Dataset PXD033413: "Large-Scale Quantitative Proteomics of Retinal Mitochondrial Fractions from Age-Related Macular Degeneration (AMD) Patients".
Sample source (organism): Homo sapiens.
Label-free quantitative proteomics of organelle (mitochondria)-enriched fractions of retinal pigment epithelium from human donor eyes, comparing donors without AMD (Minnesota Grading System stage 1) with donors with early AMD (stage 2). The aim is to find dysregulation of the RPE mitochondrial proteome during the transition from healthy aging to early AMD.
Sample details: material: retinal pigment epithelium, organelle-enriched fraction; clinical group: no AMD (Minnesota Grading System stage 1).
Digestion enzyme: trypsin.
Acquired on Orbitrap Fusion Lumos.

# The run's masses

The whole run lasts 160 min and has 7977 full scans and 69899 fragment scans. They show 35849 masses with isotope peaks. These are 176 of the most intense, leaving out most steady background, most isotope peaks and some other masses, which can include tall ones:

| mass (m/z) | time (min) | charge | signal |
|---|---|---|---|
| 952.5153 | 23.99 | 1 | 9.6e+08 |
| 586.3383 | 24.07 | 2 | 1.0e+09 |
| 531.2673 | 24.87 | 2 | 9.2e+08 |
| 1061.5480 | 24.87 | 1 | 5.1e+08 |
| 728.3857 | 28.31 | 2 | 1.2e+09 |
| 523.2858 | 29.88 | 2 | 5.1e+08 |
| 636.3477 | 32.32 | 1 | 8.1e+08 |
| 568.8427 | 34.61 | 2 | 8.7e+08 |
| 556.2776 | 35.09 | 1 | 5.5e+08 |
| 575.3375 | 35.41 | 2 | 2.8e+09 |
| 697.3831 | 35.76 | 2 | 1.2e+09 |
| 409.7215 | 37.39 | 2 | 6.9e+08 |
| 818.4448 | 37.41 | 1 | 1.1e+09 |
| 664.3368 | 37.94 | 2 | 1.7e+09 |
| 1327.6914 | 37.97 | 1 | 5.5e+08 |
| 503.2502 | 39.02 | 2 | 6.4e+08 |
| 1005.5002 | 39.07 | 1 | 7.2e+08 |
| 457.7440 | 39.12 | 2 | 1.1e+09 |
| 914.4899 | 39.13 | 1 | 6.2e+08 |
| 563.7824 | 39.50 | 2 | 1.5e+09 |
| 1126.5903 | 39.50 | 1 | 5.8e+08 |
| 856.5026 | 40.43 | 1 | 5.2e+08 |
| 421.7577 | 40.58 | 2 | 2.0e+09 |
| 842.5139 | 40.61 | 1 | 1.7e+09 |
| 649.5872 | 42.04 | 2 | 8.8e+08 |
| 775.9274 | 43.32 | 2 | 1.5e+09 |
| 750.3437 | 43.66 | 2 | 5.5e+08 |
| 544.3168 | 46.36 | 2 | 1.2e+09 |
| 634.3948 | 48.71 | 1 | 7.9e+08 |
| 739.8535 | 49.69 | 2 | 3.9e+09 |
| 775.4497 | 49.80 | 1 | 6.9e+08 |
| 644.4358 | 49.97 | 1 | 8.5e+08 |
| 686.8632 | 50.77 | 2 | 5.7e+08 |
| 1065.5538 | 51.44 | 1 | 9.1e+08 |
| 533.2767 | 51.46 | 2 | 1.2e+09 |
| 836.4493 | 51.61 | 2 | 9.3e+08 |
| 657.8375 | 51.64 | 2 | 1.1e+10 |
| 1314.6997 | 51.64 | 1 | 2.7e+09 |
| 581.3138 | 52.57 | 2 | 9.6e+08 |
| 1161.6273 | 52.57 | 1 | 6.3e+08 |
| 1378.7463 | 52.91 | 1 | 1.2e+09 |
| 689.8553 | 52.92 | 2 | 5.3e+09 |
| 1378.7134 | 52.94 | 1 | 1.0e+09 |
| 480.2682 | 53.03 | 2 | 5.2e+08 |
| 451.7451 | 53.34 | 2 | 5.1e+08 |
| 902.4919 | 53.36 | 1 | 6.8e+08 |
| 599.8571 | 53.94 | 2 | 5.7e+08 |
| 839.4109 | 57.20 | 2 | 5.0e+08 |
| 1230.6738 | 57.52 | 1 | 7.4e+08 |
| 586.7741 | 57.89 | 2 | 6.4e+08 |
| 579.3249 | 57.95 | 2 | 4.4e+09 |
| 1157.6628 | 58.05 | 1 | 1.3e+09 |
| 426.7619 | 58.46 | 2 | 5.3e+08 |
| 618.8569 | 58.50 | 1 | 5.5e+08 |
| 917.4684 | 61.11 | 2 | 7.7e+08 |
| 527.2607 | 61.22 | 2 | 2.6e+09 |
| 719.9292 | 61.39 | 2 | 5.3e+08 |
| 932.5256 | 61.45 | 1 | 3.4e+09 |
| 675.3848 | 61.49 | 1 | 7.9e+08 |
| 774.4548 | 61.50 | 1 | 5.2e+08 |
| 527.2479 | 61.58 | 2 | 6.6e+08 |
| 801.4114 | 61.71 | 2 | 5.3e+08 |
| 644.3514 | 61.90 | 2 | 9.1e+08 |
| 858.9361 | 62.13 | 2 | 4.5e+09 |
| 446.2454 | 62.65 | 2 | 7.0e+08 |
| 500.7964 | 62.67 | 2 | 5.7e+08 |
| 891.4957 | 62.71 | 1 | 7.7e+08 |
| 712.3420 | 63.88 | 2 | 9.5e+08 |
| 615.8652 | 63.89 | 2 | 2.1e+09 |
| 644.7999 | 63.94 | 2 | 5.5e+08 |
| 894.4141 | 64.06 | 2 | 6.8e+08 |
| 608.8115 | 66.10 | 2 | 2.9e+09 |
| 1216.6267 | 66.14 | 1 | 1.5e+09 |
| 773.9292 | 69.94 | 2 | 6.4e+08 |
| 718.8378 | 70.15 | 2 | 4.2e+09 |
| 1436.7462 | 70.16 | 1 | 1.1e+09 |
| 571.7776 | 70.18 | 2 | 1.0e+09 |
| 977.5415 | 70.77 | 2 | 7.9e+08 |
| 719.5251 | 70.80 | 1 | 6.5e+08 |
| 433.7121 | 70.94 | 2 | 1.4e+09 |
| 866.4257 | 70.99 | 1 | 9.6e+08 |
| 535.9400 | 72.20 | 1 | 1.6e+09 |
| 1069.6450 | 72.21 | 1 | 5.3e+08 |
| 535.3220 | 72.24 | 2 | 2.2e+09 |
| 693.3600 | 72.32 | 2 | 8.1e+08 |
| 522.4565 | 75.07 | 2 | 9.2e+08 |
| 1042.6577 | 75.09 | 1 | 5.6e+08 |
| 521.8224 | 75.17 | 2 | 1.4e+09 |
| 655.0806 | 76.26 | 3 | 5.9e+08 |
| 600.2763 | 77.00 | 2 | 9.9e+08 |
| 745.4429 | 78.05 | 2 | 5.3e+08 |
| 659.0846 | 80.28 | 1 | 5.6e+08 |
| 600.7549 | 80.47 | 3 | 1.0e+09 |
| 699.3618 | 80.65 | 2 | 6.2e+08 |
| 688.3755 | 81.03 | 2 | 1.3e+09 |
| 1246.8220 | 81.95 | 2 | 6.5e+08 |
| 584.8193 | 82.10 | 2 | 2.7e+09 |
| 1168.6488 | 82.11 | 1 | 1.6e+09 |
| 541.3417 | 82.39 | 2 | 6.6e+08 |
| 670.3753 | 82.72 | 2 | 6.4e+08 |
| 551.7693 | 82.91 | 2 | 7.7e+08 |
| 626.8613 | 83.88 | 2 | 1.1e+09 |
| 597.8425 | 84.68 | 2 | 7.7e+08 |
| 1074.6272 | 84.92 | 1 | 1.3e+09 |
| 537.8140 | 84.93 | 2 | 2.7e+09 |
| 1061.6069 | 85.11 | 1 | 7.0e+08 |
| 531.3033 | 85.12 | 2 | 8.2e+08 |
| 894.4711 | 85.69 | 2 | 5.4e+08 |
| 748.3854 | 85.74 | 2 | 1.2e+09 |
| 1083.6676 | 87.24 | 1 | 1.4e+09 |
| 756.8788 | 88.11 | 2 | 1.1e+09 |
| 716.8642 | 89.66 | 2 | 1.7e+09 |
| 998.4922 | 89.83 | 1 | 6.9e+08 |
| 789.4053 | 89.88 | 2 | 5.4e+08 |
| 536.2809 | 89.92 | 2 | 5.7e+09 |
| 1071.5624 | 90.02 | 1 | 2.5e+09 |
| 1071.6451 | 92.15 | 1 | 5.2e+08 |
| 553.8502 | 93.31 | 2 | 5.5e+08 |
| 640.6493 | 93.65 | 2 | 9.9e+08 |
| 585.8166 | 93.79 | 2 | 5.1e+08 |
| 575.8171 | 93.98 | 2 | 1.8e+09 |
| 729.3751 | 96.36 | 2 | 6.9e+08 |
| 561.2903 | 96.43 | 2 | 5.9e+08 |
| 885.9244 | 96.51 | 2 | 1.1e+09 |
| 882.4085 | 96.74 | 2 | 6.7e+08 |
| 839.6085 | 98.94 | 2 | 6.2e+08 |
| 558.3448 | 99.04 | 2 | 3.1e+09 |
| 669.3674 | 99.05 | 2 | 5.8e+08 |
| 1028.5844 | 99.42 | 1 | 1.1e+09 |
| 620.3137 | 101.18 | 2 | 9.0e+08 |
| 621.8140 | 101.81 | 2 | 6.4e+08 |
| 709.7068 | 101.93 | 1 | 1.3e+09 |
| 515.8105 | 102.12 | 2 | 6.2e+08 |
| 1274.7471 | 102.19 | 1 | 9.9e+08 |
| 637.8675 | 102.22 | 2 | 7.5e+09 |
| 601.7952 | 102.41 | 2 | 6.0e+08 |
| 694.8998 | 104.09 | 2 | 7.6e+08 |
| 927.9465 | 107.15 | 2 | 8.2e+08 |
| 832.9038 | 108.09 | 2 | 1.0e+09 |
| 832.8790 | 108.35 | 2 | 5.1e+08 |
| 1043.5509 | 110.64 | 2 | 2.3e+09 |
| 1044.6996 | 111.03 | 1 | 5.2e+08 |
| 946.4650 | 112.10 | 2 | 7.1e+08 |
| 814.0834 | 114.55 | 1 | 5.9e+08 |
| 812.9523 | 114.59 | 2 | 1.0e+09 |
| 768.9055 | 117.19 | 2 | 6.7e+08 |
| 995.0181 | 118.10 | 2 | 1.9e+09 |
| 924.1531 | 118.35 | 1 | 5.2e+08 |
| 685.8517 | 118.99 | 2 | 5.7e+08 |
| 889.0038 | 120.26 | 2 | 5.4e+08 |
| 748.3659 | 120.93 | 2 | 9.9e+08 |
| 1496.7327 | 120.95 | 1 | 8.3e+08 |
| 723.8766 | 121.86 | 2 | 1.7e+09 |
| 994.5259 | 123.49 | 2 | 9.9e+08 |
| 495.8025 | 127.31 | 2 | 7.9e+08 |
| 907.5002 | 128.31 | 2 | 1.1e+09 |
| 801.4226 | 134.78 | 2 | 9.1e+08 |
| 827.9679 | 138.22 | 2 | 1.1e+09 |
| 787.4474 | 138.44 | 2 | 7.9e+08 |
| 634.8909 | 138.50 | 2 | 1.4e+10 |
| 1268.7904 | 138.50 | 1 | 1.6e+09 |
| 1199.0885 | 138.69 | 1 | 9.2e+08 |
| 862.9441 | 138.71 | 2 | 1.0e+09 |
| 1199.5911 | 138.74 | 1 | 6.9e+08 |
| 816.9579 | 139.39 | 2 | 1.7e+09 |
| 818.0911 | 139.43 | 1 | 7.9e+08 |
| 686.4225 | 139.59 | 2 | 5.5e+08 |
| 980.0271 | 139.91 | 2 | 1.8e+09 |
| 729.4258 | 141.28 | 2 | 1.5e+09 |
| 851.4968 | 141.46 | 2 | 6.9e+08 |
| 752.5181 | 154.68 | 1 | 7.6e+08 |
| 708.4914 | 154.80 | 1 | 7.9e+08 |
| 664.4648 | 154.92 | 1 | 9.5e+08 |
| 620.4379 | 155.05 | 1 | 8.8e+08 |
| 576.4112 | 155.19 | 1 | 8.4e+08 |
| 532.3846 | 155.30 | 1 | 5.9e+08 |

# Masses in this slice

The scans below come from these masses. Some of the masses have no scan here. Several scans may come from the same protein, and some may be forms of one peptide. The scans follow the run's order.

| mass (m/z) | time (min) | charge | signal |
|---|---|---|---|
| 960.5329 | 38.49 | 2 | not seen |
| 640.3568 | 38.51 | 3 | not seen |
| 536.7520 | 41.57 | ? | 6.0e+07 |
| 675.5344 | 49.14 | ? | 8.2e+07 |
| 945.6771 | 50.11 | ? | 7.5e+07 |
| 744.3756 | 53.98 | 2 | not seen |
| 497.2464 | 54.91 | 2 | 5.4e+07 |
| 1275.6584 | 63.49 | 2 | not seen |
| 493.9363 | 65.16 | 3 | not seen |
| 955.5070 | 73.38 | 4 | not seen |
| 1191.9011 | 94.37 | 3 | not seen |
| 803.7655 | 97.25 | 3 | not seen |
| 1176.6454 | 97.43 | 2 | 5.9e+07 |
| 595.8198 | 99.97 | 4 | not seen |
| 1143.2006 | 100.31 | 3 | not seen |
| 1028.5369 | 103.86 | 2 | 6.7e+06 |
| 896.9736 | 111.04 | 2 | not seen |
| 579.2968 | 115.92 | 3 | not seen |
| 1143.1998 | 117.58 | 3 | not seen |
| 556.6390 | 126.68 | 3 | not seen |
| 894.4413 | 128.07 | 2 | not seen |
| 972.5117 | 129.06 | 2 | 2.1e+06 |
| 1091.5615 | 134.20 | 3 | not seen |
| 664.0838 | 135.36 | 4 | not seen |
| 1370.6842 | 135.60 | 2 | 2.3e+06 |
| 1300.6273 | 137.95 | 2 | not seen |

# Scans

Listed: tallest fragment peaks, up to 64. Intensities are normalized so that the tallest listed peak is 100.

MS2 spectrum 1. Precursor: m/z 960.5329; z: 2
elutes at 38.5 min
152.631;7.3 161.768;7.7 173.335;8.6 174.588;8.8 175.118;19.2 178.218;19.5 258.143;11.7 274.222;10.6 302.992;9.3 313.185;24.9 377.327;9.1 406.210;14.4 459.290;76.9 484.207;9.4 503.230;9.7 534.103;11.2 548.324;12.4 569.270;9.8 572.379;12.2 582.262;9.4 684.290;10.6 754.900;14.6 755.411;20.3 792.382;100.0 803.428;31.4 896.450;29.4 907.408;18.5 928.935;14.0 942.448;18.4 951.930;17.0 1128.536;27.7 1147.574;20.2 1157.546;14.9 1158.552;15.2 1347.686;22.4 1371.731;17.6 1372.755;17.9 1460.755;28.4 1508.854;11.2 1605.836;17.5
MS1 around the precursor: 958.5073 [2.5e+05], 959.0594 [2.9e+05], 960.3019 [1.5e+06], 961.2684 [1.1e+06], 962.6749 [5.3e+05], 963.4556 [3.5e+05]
Fragment assignments:
* 459.290 = y4
* 572.379 = y5
* 1371.731 = y13
* 754.900 = y14++
* 1605.836 = y15
* 803.428 = y15++
* 548.324 = b5
* 1347.686 = b13
* 1460.755 = b14
* 313.185 = internal-PSK
Sequence: LVTPHGESEQIGVIPSKK selected as M+1 [probable, 85%]; else something unlisted [outside chance, 15%]

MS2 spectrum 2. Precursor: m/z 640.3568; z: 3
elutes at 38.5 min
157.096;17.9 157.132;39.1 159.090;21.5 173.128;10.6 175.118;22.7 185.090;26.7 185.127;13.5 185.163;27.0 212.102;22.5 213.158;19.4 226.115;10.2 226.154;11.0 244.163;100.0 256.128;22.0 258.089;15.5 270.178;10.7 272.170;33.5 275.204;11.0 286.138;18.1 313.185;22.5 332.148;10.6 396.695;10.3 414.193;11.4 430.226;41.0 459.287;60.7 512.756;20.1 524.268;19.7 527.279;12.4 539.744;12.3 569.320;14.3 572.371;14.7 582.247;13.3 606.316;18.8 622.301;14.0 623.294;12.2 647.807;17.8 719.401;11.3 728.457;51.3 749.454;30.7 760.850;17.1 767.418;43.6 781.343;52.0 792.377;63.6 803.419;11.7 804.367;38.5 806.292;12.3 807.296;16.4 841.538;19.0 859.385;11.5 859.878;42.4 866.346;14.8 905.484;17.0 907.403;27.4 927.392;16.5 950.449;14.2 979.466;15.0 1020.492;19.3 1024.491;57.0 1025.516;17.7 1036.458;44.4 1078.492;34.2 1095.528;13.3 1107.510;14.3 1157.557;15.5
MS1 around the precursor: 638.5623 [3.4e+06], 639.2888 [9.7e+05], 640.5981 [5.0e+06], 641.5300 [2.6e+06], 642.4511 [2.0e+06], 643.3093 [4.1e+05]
Fragment assignments:
* 275.204 = y2
* 459.287 = y4
* 572.371 = y5
* 728.457 = y7
* 841.538 = y8
* 803.419 = y15++
* 213.158 = b2
* 950.449 = b9
* 1078.492 = b10
* 185.163 = a2
Sequence: LVTPHGESEQIGVIPSKK [probable, 90%]

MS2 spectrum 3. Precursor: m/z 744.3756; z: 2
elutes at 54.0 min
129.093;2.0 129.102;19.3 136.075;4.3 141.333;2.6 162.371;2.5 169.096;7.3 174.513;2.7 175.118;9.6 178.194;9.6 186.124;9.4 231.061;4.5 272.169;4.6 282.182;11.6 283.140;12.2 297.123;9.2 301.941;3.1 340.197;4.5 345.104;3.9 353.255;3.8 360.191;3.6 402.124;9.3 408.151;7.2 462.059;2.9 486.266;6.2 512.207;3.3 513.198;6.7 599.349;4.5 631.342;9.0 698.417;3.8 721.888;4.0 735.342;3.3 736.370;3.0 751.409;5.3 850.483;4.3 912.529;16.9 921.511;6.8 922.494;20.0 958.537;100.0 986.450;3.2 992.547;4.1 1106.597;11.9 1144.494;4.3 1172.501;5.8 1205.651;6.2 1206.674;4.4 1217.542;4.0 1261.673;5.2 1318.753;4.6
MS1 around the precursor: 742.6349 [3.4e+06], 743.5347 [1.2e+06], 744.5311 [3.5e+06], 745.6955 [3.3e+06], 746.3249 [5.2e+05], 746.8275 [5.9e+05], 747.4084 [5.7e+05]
Fragment assignments:
* 175.118 = y1
* 486.266 = y4
* 599.349 = y5
* 698.417 = y6
* 958.537 = y8
* 231.061 = b2
* 345.104 = b3
* 402.124 = b4
* 512.207 = b5-H2O
* 513.198 = b5-NH3
* 360.191 = internal-PYV
* 136.075 = immonium Y
Sequence: DDNGKPYVLPS[Formyl]VR [probable, 85%]; else something unlisted [outside chance, 15%]

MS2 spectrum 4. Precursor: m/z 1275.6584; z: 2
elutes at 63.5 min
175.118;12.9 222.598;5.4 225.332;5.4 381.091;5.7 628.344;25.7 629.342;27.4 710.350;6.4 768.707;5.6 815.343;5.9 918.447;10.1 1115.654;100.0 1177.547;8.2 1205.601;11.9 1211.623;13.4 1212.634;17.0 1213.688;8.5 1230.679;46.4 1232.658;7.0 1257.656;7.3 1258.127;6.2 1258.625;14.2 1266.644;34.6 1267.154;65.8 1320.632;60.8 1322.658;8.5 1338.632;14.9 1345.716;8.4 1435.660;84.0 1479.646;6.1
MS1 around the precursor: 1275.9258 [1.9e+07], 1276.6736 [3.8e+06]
Fragment assignments:
* 175.118 = y1
* 1115.654 = y10
* 1230.679 = y11
* 1345.716 = y12
* 1205.601 = b11
* 1320.632 = b12
* 1435.660 = b13
* 1266.644 = precursor-H2O++
* 1267.154 = precursor-NH3++
Sequence: KMNLGVGAYRDDN[Deamidated]GKPYVLPSVR [uncertain, 60%]; else something unlisted [uncertain, 40%]

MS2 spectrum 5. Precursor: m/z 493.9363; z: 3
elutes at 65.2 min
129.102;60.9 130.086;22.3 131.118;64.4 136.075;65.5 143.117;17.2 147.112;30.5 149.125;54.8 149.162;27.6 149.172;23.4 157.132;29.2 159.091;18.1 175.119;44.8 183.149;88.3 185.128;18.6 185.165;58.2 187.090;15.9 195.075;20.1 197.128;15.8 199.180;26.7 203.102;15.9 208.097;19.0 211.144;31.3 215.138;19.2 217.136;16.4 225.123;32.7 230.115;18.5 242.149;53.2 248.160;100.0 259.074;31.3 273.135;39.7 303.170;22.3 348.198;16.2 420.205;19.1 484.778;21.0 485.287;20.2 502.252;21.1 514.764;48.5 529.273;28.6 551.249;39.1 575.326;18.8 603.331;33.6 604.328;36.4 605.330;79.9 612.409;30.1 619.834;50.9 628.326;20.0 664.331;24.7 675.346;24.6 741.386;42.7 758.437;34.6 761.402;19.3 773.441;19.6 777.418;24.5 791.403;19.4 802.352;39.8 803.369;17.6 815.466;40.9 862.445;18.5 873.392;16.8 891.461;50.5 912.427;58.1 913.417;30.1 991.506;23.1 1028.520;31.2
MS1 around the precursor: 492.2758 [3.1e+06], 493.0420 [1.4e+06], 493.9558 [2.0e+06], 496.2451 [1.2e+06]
Fragment assignments:
* 147.112 = y1
* 248.160 = y2
* 420.205 = y4
* 551.249 = y5
* 664.331 = y6
* 777.418 = y7
* 891.461 = y8
* 1028.520 = y9
* 514.764 = y9++
* 619.834 = y11++
* 242.149 = b2
* 129.102 = y1-H2O
* 130.086 = y1-NH3
* 675.346 = y12-NH3++
* 225.123 = b2-NH3
* 575.326 = internal-PIHNL
Sequence: LQPIHNLLMGDTK [secure, 99%]

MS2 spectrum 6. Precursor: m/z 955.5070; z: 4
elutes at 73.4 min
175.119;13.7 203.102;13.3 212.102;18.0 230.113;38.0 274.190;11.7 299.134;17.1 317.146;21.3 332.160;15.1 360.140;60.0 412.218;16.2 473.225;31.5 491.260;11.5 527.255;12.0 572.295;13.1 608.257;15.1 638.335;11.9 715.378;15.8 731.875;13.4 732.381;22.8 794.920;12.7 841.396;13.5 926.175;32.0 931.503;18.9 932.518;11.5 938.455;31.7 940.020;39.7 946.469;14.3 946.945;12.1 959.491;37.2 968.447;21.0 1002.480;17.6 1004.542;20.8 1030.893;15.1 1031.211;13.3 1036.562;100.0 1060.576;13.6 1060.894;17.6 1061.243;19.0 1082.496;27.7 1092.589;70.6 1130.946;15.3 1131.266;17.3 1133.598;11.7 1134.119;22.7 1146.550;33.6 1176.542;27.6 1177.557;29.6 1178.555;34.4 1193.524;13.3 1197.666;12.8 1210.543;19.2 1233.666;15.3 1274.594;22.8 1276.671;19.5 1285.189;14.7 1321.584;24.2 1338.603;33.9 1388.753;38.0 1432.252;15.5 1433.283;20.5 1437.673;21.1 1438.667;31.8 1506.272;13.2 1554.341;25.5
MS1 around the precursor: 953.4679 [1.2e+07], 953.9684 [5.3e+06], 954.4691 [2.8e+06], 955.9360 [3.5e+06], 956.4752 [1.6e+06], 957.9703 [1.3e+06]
Fragment assignments:
* 175.119 = y1
* 940.020 = y16++
* 1197.666 = y20++
* 1388.753 = y24++
* 926.175 = y24+++
* 1432.252 = y25++
* 1554.341 = y27++
* 1036.562 = y27+++
* 1092.589 = y29+++
* 230.113 = b2
* 317.146 = b3
* 931.503 = y16-NH3++
* 1060.576 = y18-H2O++
* 212.102 = b2-H2O
* 299.134 = b3-H2O
* 412.218 = b4-H2O
* 527.255 = b5-NH3
* 332.160 = internal-PFS
Sequence: TQSLNPAPFSPLTAQQMKPEKPSTLQRPQETVIR [probable, 90%]

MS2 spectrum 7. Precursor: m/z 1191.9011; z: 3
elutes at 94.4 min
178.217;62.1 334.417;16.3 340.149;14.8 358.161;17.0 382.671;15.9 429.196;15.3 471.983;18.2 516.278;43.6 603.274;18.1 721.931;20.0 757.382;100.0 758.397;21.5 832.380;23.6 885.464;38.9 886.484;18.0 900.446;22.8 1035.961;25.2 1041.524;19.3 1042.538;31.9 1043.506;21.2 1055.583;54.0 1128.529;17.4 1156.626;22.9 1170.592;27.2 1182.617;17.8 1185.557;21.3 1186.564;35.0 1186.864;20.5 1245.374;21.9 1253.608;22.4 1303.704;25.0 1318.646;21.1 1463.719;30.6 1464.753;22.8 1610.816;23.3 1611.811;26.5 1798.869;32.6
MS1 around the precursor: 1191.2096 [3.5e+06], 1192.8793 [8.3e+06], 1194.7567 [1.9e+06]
Fragment assignments:
* 757.382 = y6
* 885.464 = y7
* 1055.583 = y9
* 1156.626 = y10
* 1303.704 = y11
* 1463.719 = y12
* 1610.816 = y13
* 1798.869 = y15
* 1128.529 = y19++
* 1253.608 = y21++
* 603.274 = b10++
* 1318.646 = b11
* 1611.811 = y13 iso1
Sequence: KEGSTHNWQHITDQIGMFC[Carbamidomethyl]FTGLKPEQVER [probable, 90%]

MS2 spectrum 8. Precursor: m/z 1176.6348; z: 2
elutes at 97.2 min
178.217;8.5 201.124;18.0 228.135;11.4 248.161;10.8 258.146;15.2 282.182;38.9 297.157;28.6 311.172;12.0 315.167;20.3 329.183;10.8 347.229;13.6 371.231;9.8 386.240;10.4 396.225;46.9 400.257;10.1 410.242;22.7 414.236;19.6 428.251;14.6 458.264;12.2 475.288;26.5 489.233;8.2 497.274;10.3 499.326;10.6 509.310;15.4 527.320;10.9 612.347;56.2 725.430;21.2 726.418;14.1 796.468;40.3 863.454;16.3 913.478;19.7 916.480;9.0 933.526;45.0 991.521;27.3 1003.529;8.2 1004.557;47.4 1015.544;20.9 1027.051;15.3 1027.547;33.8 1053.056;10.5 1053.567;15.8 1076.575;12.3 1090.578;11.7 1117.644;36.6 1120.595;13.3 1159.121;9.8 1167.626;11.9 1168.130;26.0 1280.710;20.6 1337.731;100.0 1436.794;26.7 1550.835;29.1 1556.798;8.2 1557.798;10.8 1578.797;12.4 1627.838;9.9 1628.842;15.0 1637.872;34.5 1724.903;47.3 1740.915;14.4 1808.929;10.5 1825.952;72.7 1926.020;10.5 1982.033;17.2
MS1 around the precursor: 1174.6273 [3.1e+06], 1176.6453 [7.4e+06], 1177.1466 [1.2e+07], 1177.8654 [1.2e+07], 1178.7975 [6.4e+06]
Fragment assignments:
* 248.161 = y2
* 347.229 = y3
* 475.288 = y4
* 612.347 = y5
* 725.430 = y6
* 796.468 = y7
* 933.526 = y8
* 1004.557 = y9
* 1117.644 = y10
* 1280.710 = y11
* 1337.731 = y12
* 1436.794 = y13
* 1550.835 = y14
* 1637.872 = y15
* 1724.903 = y16
* 1825.952 = y17
* 913.478 = y17++
* 1982.033 = y19
* 991.521 = y19++
* 1027.051 = y20++
* 1076.575 = y21++
* 201.124 = b2
* 371.231 = b4
* 428.251 = b5
* 527.320 = b6
* 916.480 = b10
* 1015.544 = b11
* 1556.798 = b16
* 1627.838 = b17
* 1740.915 = b18
* 1003.529 = b20++
* 1053.056 = b21++
* 458.264 = y4-NH3
* 1808.929 = y17-NH3
* 282.182 = b3-H2O
* 410.242 = b5-H2O
* 509.310 = b6-H2O
* 400.257 = a5
* 499.326 = a6
* 1167.626 = precursor-H2O++
* 1168.130 = precursor-NH3++
* 228.135 = internal-QV
* 258.146 = internal-SVA
* 311.172 = internal-QVT-H2O
* 315.167 = internal-SVAG
* 329.183 = internal-QVT
* 1027.547 = y20++ iso1
* 1053.567 = b21++ iso1
* 1557.798 = b16 iso1
* 1628.842 = b17 iso1
Sequence: ISVAGVTSSNVGYLAHAIHQVTK [secure, 99%]

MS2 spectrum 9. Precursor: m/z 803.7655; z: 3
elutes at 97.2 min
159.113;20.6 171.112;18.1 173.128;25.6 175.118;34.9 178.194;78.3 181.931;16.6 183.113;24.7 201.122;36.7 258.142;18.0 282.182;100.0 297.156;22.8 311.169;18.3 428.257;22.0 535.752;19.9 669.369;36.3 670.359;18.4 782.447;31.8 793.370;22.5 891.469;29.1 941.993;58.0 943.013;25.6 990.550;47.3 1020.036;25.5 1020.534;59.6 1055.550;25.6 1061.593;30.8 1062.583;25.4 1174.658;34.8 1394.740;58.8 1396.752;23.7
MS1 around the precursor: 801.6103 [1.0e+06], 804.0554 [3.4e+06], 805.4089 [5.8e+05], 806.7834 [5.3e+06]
Against scan 8, this peptide measures about 57.02 Da heavier. Recurring here: scan 8's b2 and b5. Moved by the same mass: scan 8's y5 to 669.369, y6 to 782.447, y8 to 990.550, y9 to 1061.593, y10 to 1174.658.
Fragment assignments:
* 669.369 = y5
* 782.447 = y6
* 990.550 = y8
* 1061.593 = y9
* 1174.658 = y10
* 1394.740 = y12
* 891.469 = y16++
* 941.993 = y17++
* 1020.036 = y19++
* 1055.550 = y20++
* 201.122 = b2
* 428.257 = b5
* 183.113 = b2-H2O
* 282.182 = b3-H2O
* 173.128 = a2
* 171.112 = internal-VA
* 258.142 = internal-SVA
* 1020.534 = y19++ iso1
Sequence: ISVAGVTSSNVGYLAHAIH[Carbamidomethyl]QVTK [favoured, 70%]; else something unlisted [outside chance, 30%]

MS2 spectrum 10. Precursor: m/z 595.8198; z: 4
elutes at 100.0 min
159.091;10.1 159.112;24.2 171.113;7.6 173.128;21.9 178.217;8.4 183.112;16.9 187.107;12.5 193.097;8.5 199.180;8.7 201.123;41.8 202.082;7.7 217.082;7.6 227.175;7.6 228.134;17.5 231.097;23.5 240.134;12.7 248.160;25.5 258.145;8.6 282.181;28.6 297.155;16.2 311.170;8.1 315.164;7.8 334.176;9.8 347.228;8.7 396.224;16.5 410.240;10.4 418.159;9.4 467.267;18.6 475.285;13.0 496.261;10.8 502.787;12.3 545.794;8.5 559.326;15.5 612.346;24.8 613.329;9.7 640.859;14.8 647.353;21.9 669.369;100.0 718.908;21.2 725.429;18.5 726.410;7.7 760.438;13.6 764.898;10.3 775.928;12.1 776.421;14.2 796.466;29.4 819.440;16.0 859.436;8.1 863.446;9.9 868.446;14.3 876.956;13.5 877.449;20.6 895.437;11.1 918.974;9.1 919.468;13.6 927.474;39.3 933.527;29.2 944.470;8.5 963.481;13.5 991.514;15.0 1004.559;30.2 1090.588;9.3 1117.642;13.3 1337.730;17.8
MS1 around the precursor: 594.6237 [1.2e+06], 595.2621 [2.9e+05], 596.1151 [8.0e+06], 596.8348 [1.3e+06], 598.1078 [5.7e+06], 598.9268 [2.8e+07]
Against scan 8, this peptide measures about 28.00 Da heavier. The peaks in common include scan 8's y4, y5, y6, y7, y8, y9, y10 and y12. Shifted by that mass, divided by the ion's charge: scan 8's b10 to 944.470, y17++ to 927.474, y21++ to 1090.588.
Fragment assignments:
* 248.160 = y2
* 347.228 = y3
* 475.285 = y4
* 612.346 = y5
* 725.429 = y6
* 796.466 = y7
* 933.527 = y8
* 467.267 = y8++
* 1004.559 = y9
* 502.787 = y9++
* 1117.642 = y10
* 559.326 = y10++
* 640.859 = y11++
* 1337.730 = y12
* 669.369 = y12++
* 718.908 = y13++
* 775.928 = y14++
* 819.440 = y15++
* 876.956 = y16++
* 927.474 = y17++
* 1090.588 = y21++
* 545.794 = y21++++
* 201.123 = b2
* 944.470 = b10
* 868.446 = y16-NH3++
* 918.974 = y17-NH3++
* 183.112 = b2-H2O
* 282.181 = b3-H2O
* 410.240 = b5-H2O
* 173.128 = a2
* 159.112 = internal-SV-CO
* 171.113 = internal-VA
* 187.107 = internal-SV
* 202.082 = internal-SN
* 217.082 = internal-TS[Formyl]
* 228.134 = internal-QV
* 240.134 = internal-SVA-H2O
* 258.145 = internal-SVA
* 315.164 = internal-SVAG
* 334.176 = internal-GYL
* 418.159 = internal-TS[Formyl]SN
* 919.468 = y17-NH3++ iso1
Sequence: ISVAGVTS[Formyl]SNVGYLAHAIHQVTK [favoured, 80%]; else ISVAGVTSS[Formyl]NVGYLAHAIHQVTK [outside chance, 5%]; else something unlisted [outside chance, 15%]

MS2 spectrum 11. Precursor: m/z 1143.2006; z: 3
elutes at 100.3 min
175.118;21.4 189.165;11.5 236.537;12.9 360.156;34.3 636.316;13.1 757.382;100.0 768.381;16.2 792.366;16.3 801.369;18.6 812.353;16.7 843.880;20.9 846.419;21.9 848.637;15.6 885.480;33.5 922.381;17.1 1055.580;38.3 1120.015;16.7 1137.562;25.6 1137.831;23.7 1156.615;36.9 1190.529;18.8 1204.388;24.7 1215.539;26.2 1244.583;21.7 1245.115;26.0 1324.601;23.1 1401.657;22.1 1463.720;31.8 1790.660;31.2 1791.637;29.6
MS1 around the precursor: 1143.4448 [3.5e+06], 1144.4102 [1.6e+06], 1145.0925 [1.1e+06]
Fragment assignments:
* 175.118 = y1
* 757.382 = y6
* 885.480 = y7
* 1055.580 = y9
* 1156.615 = y10
* 1463.720 = y12
* 1401.657 = y23++
* 1190.529 = b10
* 843.880 = b15++
* 922.381 = b8-H2O
Sequence: EGSTHNWQHITD[Dehydrated]QIGMFC[Carbamidomethyl]FTGLKPEQVER [outside chance, 25%]; else EGSTHNWQHIT[Dehydrated]DQIGMFC[Carbamidomethyl]FTGLKPEQVER [outside chance, 10%]; else something unlisted [favoured, 65%]

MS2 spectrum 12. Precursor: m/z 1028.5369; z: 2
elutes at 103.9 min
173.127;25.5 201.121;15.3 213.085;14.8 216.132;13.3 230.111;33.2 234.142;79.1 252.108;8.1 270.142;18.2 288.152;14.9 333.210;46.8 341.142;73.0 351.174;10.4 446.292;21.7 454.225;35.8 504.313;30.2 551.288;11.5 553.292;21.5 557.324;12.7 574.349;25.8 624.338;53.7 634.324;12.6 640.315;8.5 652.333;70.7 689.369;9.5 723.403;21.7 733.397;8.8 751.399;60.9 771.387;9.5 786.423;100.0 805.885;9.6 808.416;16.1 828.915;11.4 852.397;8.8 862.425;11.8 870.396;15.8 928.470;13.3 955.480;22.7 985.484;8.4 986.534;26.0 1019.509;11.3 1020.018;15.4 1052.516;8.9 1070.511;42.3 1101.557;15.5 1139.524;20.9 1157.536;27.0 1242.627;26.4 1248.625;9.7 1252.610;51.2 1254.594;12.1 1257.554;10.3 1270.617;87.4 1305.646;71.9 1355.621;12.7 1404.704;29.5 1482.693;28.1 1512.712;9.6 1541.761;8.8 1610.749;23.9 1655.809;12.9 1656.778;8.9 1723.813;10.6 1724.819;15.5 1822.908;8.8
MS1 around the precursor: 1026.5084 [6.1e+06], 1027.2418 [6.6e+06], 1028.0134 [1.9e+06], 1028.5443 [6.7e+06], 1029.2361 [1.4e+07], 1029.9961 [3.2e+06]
Fragment assignments:
* 234.142 = y2
* 333.210 = y3
* 446.292 = y4
* 574.349 = y5
* 689.369 = y6
* 786.423 = y7
* 986.534 = y9
* 1101.557 = y10
* 551.288 = y10++
* 1248.625 = y11
* 1305.646 = y12
* 1404.704 = y13
* 1541.761 = y14
* 771.387 = y14++
* 1655.809 = y16
* 928.470 = y18++
* 201.121 = b2
* 288.152 = b3
* 652.333 = b7
* 751.399 = b8
* 808.416 = b9
* 1070.511 = b11
* 1157.536 = b12
* 1270.617 = b13
* 1482.693 = b15
* 1610.749 = b16
* 805.885 = b16++
* 1723.813 = b17
* 862.425 = b17++
* 1822.908 = b18
* 955.480 = b19++
* 216.132 = y2-H2O
* 557.324 = y5-NH3
* 270.142 = b3-H2O
* 634.324 = b7-H2O
* 733.397 = b8-H2O
* 1052.516 = b11-H2O
* 1139.524 = b12-H2O
* 1252.610 = b13-H2O
* 173.127 = a2
* 624.338 = a7
* 723.403 = a8
* 1242.627 = a13
* 1019.509 = precursor-H2O++
* 1020.018 = precursor-NH3++
* 213.085 = internal-PD
* 252.108 = internal-GGH
* 341.142 = internal-PDQ
* 351.174 = internal-GGHV
* 454.225 = internal-LPDQ
* 553.292 = internal-PDQLV
* 1724.819 = b17 iso1
Sequence: SLSLGGHVGFDSLPDQLVSK [secure, 99%]

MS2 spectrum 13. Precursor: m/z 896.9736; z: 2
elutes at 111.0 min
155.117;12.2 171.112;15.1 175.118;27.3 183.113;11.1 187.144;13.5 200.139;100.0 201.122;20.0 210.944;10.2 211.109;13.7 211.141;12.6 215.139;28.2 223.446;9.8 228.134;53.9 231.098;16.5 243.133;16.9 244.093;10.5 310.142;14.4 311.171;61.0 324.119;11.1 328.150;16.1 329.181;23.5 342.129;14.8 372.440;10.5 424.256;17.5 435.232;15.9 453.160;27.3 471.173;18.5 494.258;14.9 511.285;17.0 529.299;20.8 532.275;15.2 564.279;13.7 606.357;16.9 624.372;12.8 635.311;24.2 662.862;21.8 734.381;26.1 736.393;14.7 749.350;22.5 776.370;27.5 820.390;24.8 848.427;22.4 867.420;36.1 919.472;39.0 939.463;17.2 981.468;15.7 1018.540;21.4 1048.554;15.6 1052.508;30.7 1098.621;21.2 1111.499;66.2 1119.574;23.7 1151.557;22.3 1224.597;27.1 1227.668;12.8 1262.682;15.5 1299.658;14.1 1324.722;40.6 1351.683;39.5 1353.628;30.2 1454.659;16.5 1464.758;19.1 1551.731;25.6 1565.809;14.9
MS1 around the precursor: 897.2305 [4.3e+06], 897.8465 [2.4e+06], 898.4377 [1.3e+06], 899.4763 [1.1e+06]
Fragment assignments:
* 867.420 = y8
* 981.468 = y9
* 1052.508 = y10
* 1151.557 = y11
* 1351.683 = y13
* 1464.758 = y14
* 1565.809 = y15
* 228.134 = b2
* 329.181 = b3
* 529.299 = b5
* 211.109 = b2-NH3
* 311.171 = b3-H2O
* 424.256 = b4-H2O
* 511.285 = b5-H2O
* 624.372 = b6-H2O
* 736.393 = b14-H2O++
* 200.139 = a2
* 435.232 = internal-PSHL
* 564.279 = internal-PSHLE
* 635.311 = internal-PSHLEA
Sequence: NITLSLVANPSHLEAVD [secure, 99%]

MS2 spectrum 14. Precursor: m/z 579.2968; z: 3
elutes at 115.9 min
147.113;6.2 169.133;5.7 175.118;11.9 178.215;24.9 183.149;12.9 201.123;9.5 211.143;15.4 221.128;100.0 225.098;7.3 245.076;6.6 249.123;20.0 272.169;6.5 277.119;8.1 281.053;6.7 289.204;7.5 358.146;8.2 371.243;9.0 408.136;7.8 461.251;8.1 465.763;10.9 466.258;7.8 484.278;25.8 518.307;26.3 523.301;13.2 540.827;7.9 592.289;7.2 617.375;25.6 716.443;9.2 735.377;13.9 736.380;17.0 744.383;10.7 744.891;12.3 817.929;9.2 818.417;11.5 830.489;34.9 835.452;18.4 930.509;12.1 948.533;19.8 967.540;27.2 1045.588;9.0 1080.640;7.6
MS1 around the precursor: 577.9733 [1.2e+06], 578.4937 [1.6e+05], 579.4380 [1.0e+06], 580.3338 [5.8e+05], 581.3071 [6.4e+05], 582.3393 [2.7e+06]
Fragment assignments:
* 175.118 = y1
* 272.169 = y2
* 371.243 = y3
* 518.307 = y4
* 617.375 = y5
* 716.443 = y6
* 830.489 = y7
* 967.540 = y8
* 484.278 = y8++
* 1080.640 = y9
* 540.827 = y9++
* 744.383 = y12++
* 817.929 = y13++
* 249.123 = b2
* 735.377 = y12-H2O++
* 221.128 = a2
* 245.076 = internal-ED
* 277.119 = internal-FE
* 408.136 = internal-EDY
* 744.891 = y12++ iso1
Sequence: TFEDYLHNVVFVPR [secure, 99%]
Looks chimeric with: LPLVVEDFVK, charge 2, m/z 579.84; its peaks: y1 147.113, b2 211.143, y6 736.380, y7 835.452, y8 948.533, y9 1045.588

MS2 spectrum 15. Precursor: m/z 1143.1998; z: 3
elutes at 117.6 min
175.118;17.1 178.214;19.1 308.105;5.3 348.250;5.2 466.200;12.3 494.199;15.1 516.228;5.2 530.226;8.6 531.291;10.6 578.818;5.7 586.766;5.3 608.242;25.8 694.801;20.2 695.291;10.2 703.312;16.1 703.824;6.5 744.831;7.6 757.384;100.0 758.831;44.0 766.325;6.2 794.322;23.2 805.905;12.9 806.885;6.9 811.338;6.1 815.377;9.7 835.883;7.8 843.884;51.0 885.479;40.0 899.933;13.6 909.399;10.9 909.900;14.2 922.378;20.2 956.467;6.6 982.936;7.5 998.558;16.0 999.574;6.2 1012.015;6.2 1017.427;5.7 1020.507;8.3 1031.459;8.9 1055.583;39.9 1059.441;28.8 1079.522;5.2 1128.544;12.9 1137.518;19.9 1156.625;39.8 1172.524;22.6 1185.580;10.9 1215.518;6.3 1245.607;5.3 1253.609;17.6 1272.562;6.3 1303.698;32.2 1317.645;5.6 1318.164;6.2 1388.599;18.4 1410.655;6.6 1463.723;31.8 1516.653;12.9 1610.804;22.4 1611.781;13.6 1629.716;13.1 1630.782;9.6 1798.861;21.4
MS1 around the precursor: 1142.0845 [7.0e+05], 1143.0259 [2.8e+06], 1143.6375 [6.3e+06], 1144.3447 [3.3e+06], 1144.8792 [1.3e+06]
Relative to scan 7, the neutral mass is about 146.10 Da lighter. Shared peaks include scan 7's y9, y10, y11, y12, y13, y15, y19++ and y21++. Moved by the same mass, divided by the ion's charge: that scan's b10++ to 530.226 (b9++ here), b11 to 1172.524 (b10 here).
Fragment assignments:
* 175.118 = y1
* 531.291 = y4
* 757.384 = y6
* 885.479 = y7
* 998.558 = y8
* 1055.583 = y9
* 1156.625 = y10
* 578.818 = y10++
* 1303.698 = y11
* 1463.723 = y12
* 1610.804 = y13
* 805.905 = y13++
* 1798.861 = y15
* 899.933 = y15++
* 956.467 = y16++
* 1020.507 = y17++
* 1128.544 = y19++
* 1253.609 = y21++
* 1317.645 = y22++
* 494.199 = b5
* 608.242 = b6
* 794.322 = b7
* 922.378 = b8
* 1059.441 = b9
* 530.226 = b9++
* 1172.524 = b10
* 586.766 = b10++
* 1388.599 = b12
* 694.801 = b12++
* 1516.653 = b13
* 758.831 = b13++
* 1629.716 = b14
* 815.377 = b14++
* 843.884 = b15++
* 909.399 = b16++
* 982.936 = b17++
* 1215.518 = b21++
* 766.325 = a7
* 1137.518 = precursor-NH3+++
* 308.105 = internal-FC[Carbamidomethyl]
* 909.900 = b16++ iso1
Sequence: [Glu->pyro-Glu]-EGSTHNWQHITDQIGMFC[Carbamidomethyl]FTGLKPEQVER [favoured, 70%]; else something unlisted [outside chance, 30%]

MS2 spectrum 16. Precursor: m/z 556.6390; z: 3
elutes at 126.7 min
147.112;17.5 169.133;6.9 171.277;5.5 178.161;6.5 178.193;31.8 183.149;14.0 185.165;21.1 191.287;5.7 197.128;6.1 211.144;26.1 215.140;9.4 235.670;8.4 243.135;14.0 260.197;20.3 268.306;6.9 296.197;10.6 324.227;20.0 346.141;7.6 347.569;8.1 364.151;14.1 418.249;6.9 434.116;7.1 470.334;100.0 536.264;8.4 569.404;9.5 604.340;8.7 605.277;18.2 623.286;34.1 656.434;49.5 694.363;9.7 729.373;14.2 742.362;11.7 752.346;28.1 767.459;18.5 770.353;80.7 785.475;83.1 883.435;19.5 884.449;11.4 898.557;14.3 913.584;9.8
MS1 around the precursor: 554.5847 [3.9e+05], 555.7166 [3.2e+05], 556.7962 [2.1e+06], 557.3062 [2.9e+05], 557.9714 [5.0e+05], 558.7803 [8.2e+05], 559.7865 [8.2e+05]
Fragment assignments:
* 147.112 = y1
* 260.197 = y2
* 470.334 = y4
* 235.670 = y4++
* 569.404 = y5
* 656.434 = y6
* 785.475 = y7
* 898.557 = y8
* 623.286 = b5
* 770.353 = b6
* 883.435 = b7
* 767.459 = y7-H2O
* 605.277 = b5-H2O
* 752.346 = b6-H2O
* 742.362 = a6
* 169.133 = internal-VP-CO
* 183.149 = internal-PL-CO
* 197.128 = internal-VP
* 211.144 = internal-PL
* 215.140 = internal-IE-CO
* 243.135 = internal-IE
* 324.227 = internal-PLL
* 346.141 = internal-FES-H2O
* 364.151 = internal-FES
Sequence: KMFESFIESVPLLK [secure, 99%]

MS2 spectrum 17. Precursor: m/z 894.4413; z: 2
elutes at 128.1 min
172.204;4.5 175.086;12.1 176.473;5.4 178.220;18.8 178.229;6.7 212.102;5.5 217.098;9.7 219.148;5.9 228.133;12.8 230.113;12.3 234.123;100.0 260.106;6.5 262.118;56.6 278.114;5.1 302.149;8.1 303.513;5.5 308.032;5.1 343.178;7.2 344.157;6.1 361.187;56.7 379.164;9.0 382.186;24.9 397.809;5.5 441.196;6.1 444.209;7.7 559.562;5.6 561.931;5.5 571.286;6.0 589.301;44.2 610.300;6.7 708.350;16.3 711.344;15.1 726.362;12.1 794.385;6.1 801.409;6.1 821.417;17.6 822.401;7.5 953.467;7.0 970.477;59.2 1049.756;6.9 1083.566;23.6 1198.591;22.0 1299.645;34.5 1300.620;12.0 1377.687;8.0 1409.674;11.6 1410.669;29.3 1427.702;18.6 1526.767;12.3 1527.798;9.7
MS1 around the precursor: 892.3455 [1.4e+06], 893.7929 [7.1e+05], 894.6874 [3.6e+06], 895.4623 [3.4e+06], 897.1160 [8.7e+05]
Fragment assignments:
* 278.114 = y2
* 379.164 = y3
* 589.301 = y5
* 726.362 = y6
* 970.477 = y8
* 1083.566 = y9
* 1198.591 = y10
* 1299.645 = y11
* 1427.702 = y12
* 1526.767 = y13
* 262.118 = b2
* 361.187 = b3
* 260.106 = y2-H2O
* 571.286 = y5-H2O
* 708.350 = y6-H2O
* 1410.669 = y12-NH3
* 343.178 = b3-H2O
* 344.157 = b3-NH3
* 234.123 = a2
* 212.102 = internal-QT-H2O
* 228.133 = internal-VQ
* 230.113 = internal-QT
* 382.186 = internal-PFH
* 444.209 = internal-VQTD
Sequence: NFVQTDLPFHPLTQM [secure, 99%]

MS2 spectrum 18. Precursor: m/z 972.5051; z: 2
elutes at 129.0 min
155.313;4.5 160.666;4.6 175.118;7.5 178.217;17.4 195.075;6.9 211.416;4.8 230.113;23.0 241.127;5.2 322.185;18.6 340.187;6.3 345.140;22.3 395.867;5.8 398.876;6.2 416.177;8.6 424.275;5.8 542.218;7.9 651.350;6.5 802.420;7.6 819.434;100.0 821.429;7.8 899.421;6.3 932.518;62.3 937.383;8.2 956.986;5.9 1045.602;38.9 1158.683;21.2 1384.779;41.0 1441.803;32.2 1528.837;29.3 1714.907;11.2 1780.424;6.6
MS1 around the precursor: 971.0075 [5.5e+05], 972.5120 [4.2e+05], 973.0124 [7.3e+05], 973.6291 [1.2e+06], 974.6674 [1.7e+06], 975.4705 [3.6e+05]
Fragment assignments:
* 175.118 = y1
* 322.185 = y2
* 651.350 = y5
* 819.434 = y7
* 932.518 = y8
* 1045.602 = y9
* 1158.683 = y10
* 1384.779 = y12
* 1441.803 = y13
* 1528.837 = y14
* 1714.907 = y16
* 230.113 = b2
* 345.140 = b3
* 416.177 = b4
* 542.218 = b6-H2O
* 340.187 = internal-PEL
Sequence: TQDASGPELILPASIEFR [secure, 99%]

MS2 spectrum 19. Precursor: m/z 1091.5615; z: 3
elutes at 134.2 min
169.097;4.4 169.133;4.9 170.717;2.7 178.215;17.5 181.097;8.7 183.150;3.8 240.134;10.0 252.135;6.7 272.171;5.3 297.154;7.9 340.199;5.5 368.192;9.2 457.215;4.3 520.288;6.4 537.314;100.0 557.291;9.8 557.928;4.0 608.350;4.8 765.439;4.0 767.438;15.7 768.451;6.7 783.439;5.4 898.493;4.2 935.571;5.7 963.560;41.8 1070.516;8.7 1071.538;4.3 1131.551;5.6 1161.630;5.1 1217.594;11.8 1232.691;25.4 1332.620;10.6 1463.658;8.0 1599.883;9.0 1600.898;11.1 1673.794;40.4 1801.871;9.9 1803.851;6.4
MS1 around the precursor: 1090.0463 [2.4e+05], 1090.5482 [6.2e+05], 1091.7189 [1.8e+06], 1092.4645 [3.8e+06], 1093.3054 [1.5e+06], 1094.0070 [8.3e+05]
Fragment assignments: nothing assigned
Sequence: no peptide assigned

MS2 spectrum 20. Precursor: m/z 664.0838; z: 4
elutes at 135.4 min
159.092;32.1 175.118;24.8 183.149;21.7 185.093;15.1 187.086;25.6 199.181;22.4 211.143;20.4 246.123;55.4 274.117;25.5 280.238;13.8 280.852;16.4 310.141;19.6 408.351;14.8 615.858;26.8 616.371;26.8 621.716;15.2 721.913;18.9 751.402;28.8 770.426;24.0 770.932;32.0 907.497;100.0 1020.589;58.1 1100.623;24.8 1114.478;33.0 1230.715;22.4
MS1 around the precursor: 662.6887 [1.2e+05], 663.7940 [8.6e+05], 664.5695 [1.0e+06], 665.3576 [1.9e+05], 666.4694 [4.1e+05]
Fragment assignments:
* 175.118 = y1
* 751.402 = y6
* 907.497 = y8
* 1020.589 = y9
* 1230.715 = y11
* 615.858 = y11++
* 721.913 = y13++
* 770.426 = y14++
* 274.117 = b2
* 1114.478 = b9
* 246.123 = a2
* 183.149 = internal-PI-CO
* 211.143 = internal-PI
* 310.141 = internal-PPD
* 159.092 = immonium W
* 770.932 = y14++ iso1
Sequence: SWWTHVEMGPPDPILGVTEAFKR [probable, 90%]

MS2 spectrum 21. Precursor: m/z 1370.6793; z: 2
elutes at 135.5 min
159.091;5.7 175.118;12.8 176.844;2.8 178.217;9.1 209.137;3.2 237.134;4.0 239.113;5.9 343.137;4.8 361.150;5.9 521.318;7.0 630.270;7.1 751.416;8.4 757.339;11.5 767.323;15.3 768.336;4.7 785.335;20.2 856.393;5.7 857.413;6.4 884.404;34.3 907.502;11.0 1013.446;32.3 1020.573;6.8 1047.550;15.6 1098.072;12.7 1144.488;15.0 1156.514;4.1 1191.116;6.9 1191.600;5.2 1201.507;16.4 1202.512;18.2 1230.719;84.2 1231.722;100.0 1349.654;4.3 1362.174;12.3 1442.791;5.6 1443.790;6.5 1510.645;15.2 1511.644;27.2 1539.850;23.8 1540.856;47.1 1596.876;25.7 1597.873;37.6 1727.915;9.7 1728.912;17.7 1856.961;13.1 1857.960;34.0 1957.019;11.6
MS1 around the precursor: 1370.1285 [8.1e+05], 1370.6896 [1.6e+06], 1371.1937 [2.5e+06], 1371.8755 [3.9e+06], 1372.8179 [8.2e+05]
Against scan 20, this peptide measures about 87.04 Da heavier. The peaks in common include scan 20's y1, y6, y8, y9 and y11. Shifted by that mass: scan 20's b2 to 361.150 (b3 here), b9 to 1201.507 (b10 here).
Fragment assignments:
* 175.118 = y1
* 521.318 = y4
* 751.416 = y6
* 907.502 = y8
* 1020.573 = y9
* 1230.719 = y11
* 1442.791 = y13
* 1539.850 = y14
* 1596.876 = y15
* 1727.915 = y16
* 1856.961 = y17
* 361.150 = b3
* 785.335 = b6
* 884.404 = b7
* 1013.446 = b8
* 1144.488 = b9
* 1201.507 = b10
* 1510.645 = b13
* 343.137 = b3-H2O
* 630.270 = b5-H2O
* 767.323 = b6-H2O
* 757.339 = a6
* 1362.174 = precursor-NH3++
* 237.134 = internal-HV
* 239.113 = internal-TH
* 159.091 = immonium W
* 1202.512 = b10 iso1
* 1231.722 = y11 iso1
* 1443.790 = y13 iso1
* 1511.644 = b13 iso1
* 1597.873 = y15 iso1
* 1728.912 = y16 iso1
Sequence: SSWWTHVEMGPPDPILGVTEAFKR [secure, 99%]

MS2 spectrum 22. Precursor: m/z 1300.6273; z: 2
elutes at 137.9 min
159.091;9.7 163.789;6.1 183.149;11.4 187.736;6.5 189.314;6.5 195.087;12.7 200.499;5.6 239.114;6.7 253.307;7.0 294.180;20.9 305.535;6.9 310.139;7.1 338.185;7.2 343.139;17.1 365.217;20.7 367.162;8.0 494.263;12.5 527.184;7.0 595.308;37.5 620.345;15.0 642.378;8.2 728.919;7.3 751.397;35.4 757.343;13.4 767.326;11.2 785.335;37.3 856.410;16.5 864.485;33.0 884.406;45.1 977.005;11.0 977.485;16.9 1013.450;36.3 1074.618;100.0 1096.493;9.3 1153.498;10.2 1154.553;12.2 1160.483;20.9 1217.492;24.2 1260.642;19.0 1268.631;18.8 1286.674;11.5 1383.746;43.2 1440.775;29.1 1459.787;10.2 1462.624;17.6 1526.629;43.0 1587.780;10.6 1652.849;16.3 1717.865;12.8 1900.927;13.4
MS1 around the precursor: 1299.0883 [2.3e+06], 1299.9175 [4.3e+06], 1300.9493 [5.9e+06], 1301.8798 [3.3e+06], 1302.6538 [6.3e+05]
Compared with scan 21, this peptide measures about 140.10 Da lighter. Recurring here: scan 21's b6, b7 and b8. Shifted by that mass: scan 21's y16 to 1587.780 (y15 here).
Fragment assignments:
* 294.180 = y2
* 365.217 = y3
* 494.263 = y4
* 595.308 = y5
* 751.397 = y7
* 864.485 = y8
* 1074.618 = y10
* 1286.674 = y12
* 1383.746 = y13
* 1440.775 = y14
* 1587.780 = y15
* 977.005 = y18++
* 785.335 = b6
* 884.406 = b7
* 1013.450 = b8
* 1160.483 = b9
* 1217.492 = b10
* 1526.629 = b13
* 1652.849 = y16-CH4SO
* 343.139 = b3-H2O
* 767.326 = b6-H2O
* 1153.498 = b10-CH4SO
* 757.343 = a6
* 856.410 = a7
* 1268.631 = precursor-CH4SO++
* 239.114 = internal-TH
* 310.139 = internal-PPD
* 367.162 = internal-GPPD
* 159.091 = immonium W
Sequence: SSWWTHVEM[Oxidation]GPPDPILGVTEAFK [secure, 99%]

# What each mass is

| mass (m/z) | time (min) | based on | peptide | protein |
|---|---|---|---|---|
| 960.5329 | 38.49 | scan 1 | LVTPHGESEQIGVIPSKK selected as M+1 | DLG3 |
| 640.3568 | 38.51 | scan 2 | LVTPHGESEQIGVIPSKK | DLG3 |
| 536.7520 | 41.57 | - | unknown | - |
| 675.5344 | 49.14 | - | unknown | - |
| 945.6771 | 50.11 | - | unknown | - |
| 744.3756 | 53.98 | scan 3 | DDNGKPYVLPS[Formyl]VR | GOT2 |
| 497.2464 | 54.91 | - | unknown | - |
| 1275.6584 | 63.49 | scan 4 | KMNLGVGAYRDDN[Deamidated]GKPYVLPSVR (uncertain) | GOT2, if the peptide is right |
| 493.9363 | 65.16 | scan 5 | LQPIHNLLMGDTK | COMT |
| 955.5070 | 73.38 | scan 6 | TQSLNPAPFSPLTAQQMKPEKPSTLQRPQETVIR | AFDN |
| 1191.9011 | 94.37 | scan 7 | KEGSTHNWQHITDQIGMFC[Carbamidomethyl]FTGLKPEQVER | GOT2 |
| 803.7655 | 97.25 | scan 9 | ISVAGVTSSNVGYLAHAIH[Carbamidomethyl]QVTK (uncertain) | GOT2, if the peptide is right |
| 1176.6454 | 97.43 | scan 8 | ISVAGVTSSNVGYLAHAIHQVTK | GOT2 |
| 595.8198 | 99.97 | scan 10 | ISVAGVTS[Formyl]SNVGYLAHAIHQVTK (site uncertain) | GOT2 |
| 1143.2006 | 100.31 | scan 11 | EGSTHNWQHITD[Dehydrated]QIGMFC[Carbamidomethyl]FTGLKPEQVER (only a guess) | GOT2, if the peptide is right |
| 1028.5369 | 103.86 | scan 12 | SLSLGGHVGFDSLPDQLVSK | SEPTIN8 |
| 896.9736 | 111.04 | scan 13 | NITLSLVANPSHLEAVD | OGDHL |
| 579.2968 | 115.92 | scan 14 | TFEDYLHNVVFVPR | INSR |
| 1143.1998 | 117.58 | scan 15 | [Glu->pyro-Glu]-EGSTHNWQHITDQIGMFC[Carbamidomethyl]FTGLKPEQVER (uncertain) | GOT2, if the peptide is right |
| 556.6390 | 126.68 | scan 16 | KMFESFIESVPLLK | PRKAR2A |
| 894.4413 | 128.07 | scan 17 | NFVQTDLPFHPLTQM | SORT1 |
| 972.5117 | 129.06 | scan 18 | TQDASGPELILPASIEFR | AFDN |
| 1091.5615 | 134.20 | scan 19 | unknown | - |
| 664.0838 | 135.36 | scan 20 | SWWTHVEMGPPDPILGVTEAFKR | GOT2 |
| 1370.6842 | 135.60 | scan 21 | SSWWTHVEMGPPDPILGVTEAFKR | GOT2 |
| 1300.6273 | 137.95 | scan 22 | SSWWTHVEM[Oxidation]GPPDPILGVTEAFK | GOT2 |

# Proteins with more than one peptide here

- Scans 3, 7, 8, 10, 20, 21 and 22: 6 peptides of Aspartate aminotransferase, mitochondrial (GOT2, P00505). These scans cover residues 30-53, 69-81, 364-393 and 408-430 of its 430 residues. Scans 4, 9, 11 and 15 may belong here too.
- Scans 6 and 18: 2 peptides of Afadin (AFDN, P55196). These scans cover residues 591-608 and 1446-1479 of its 1824 residues.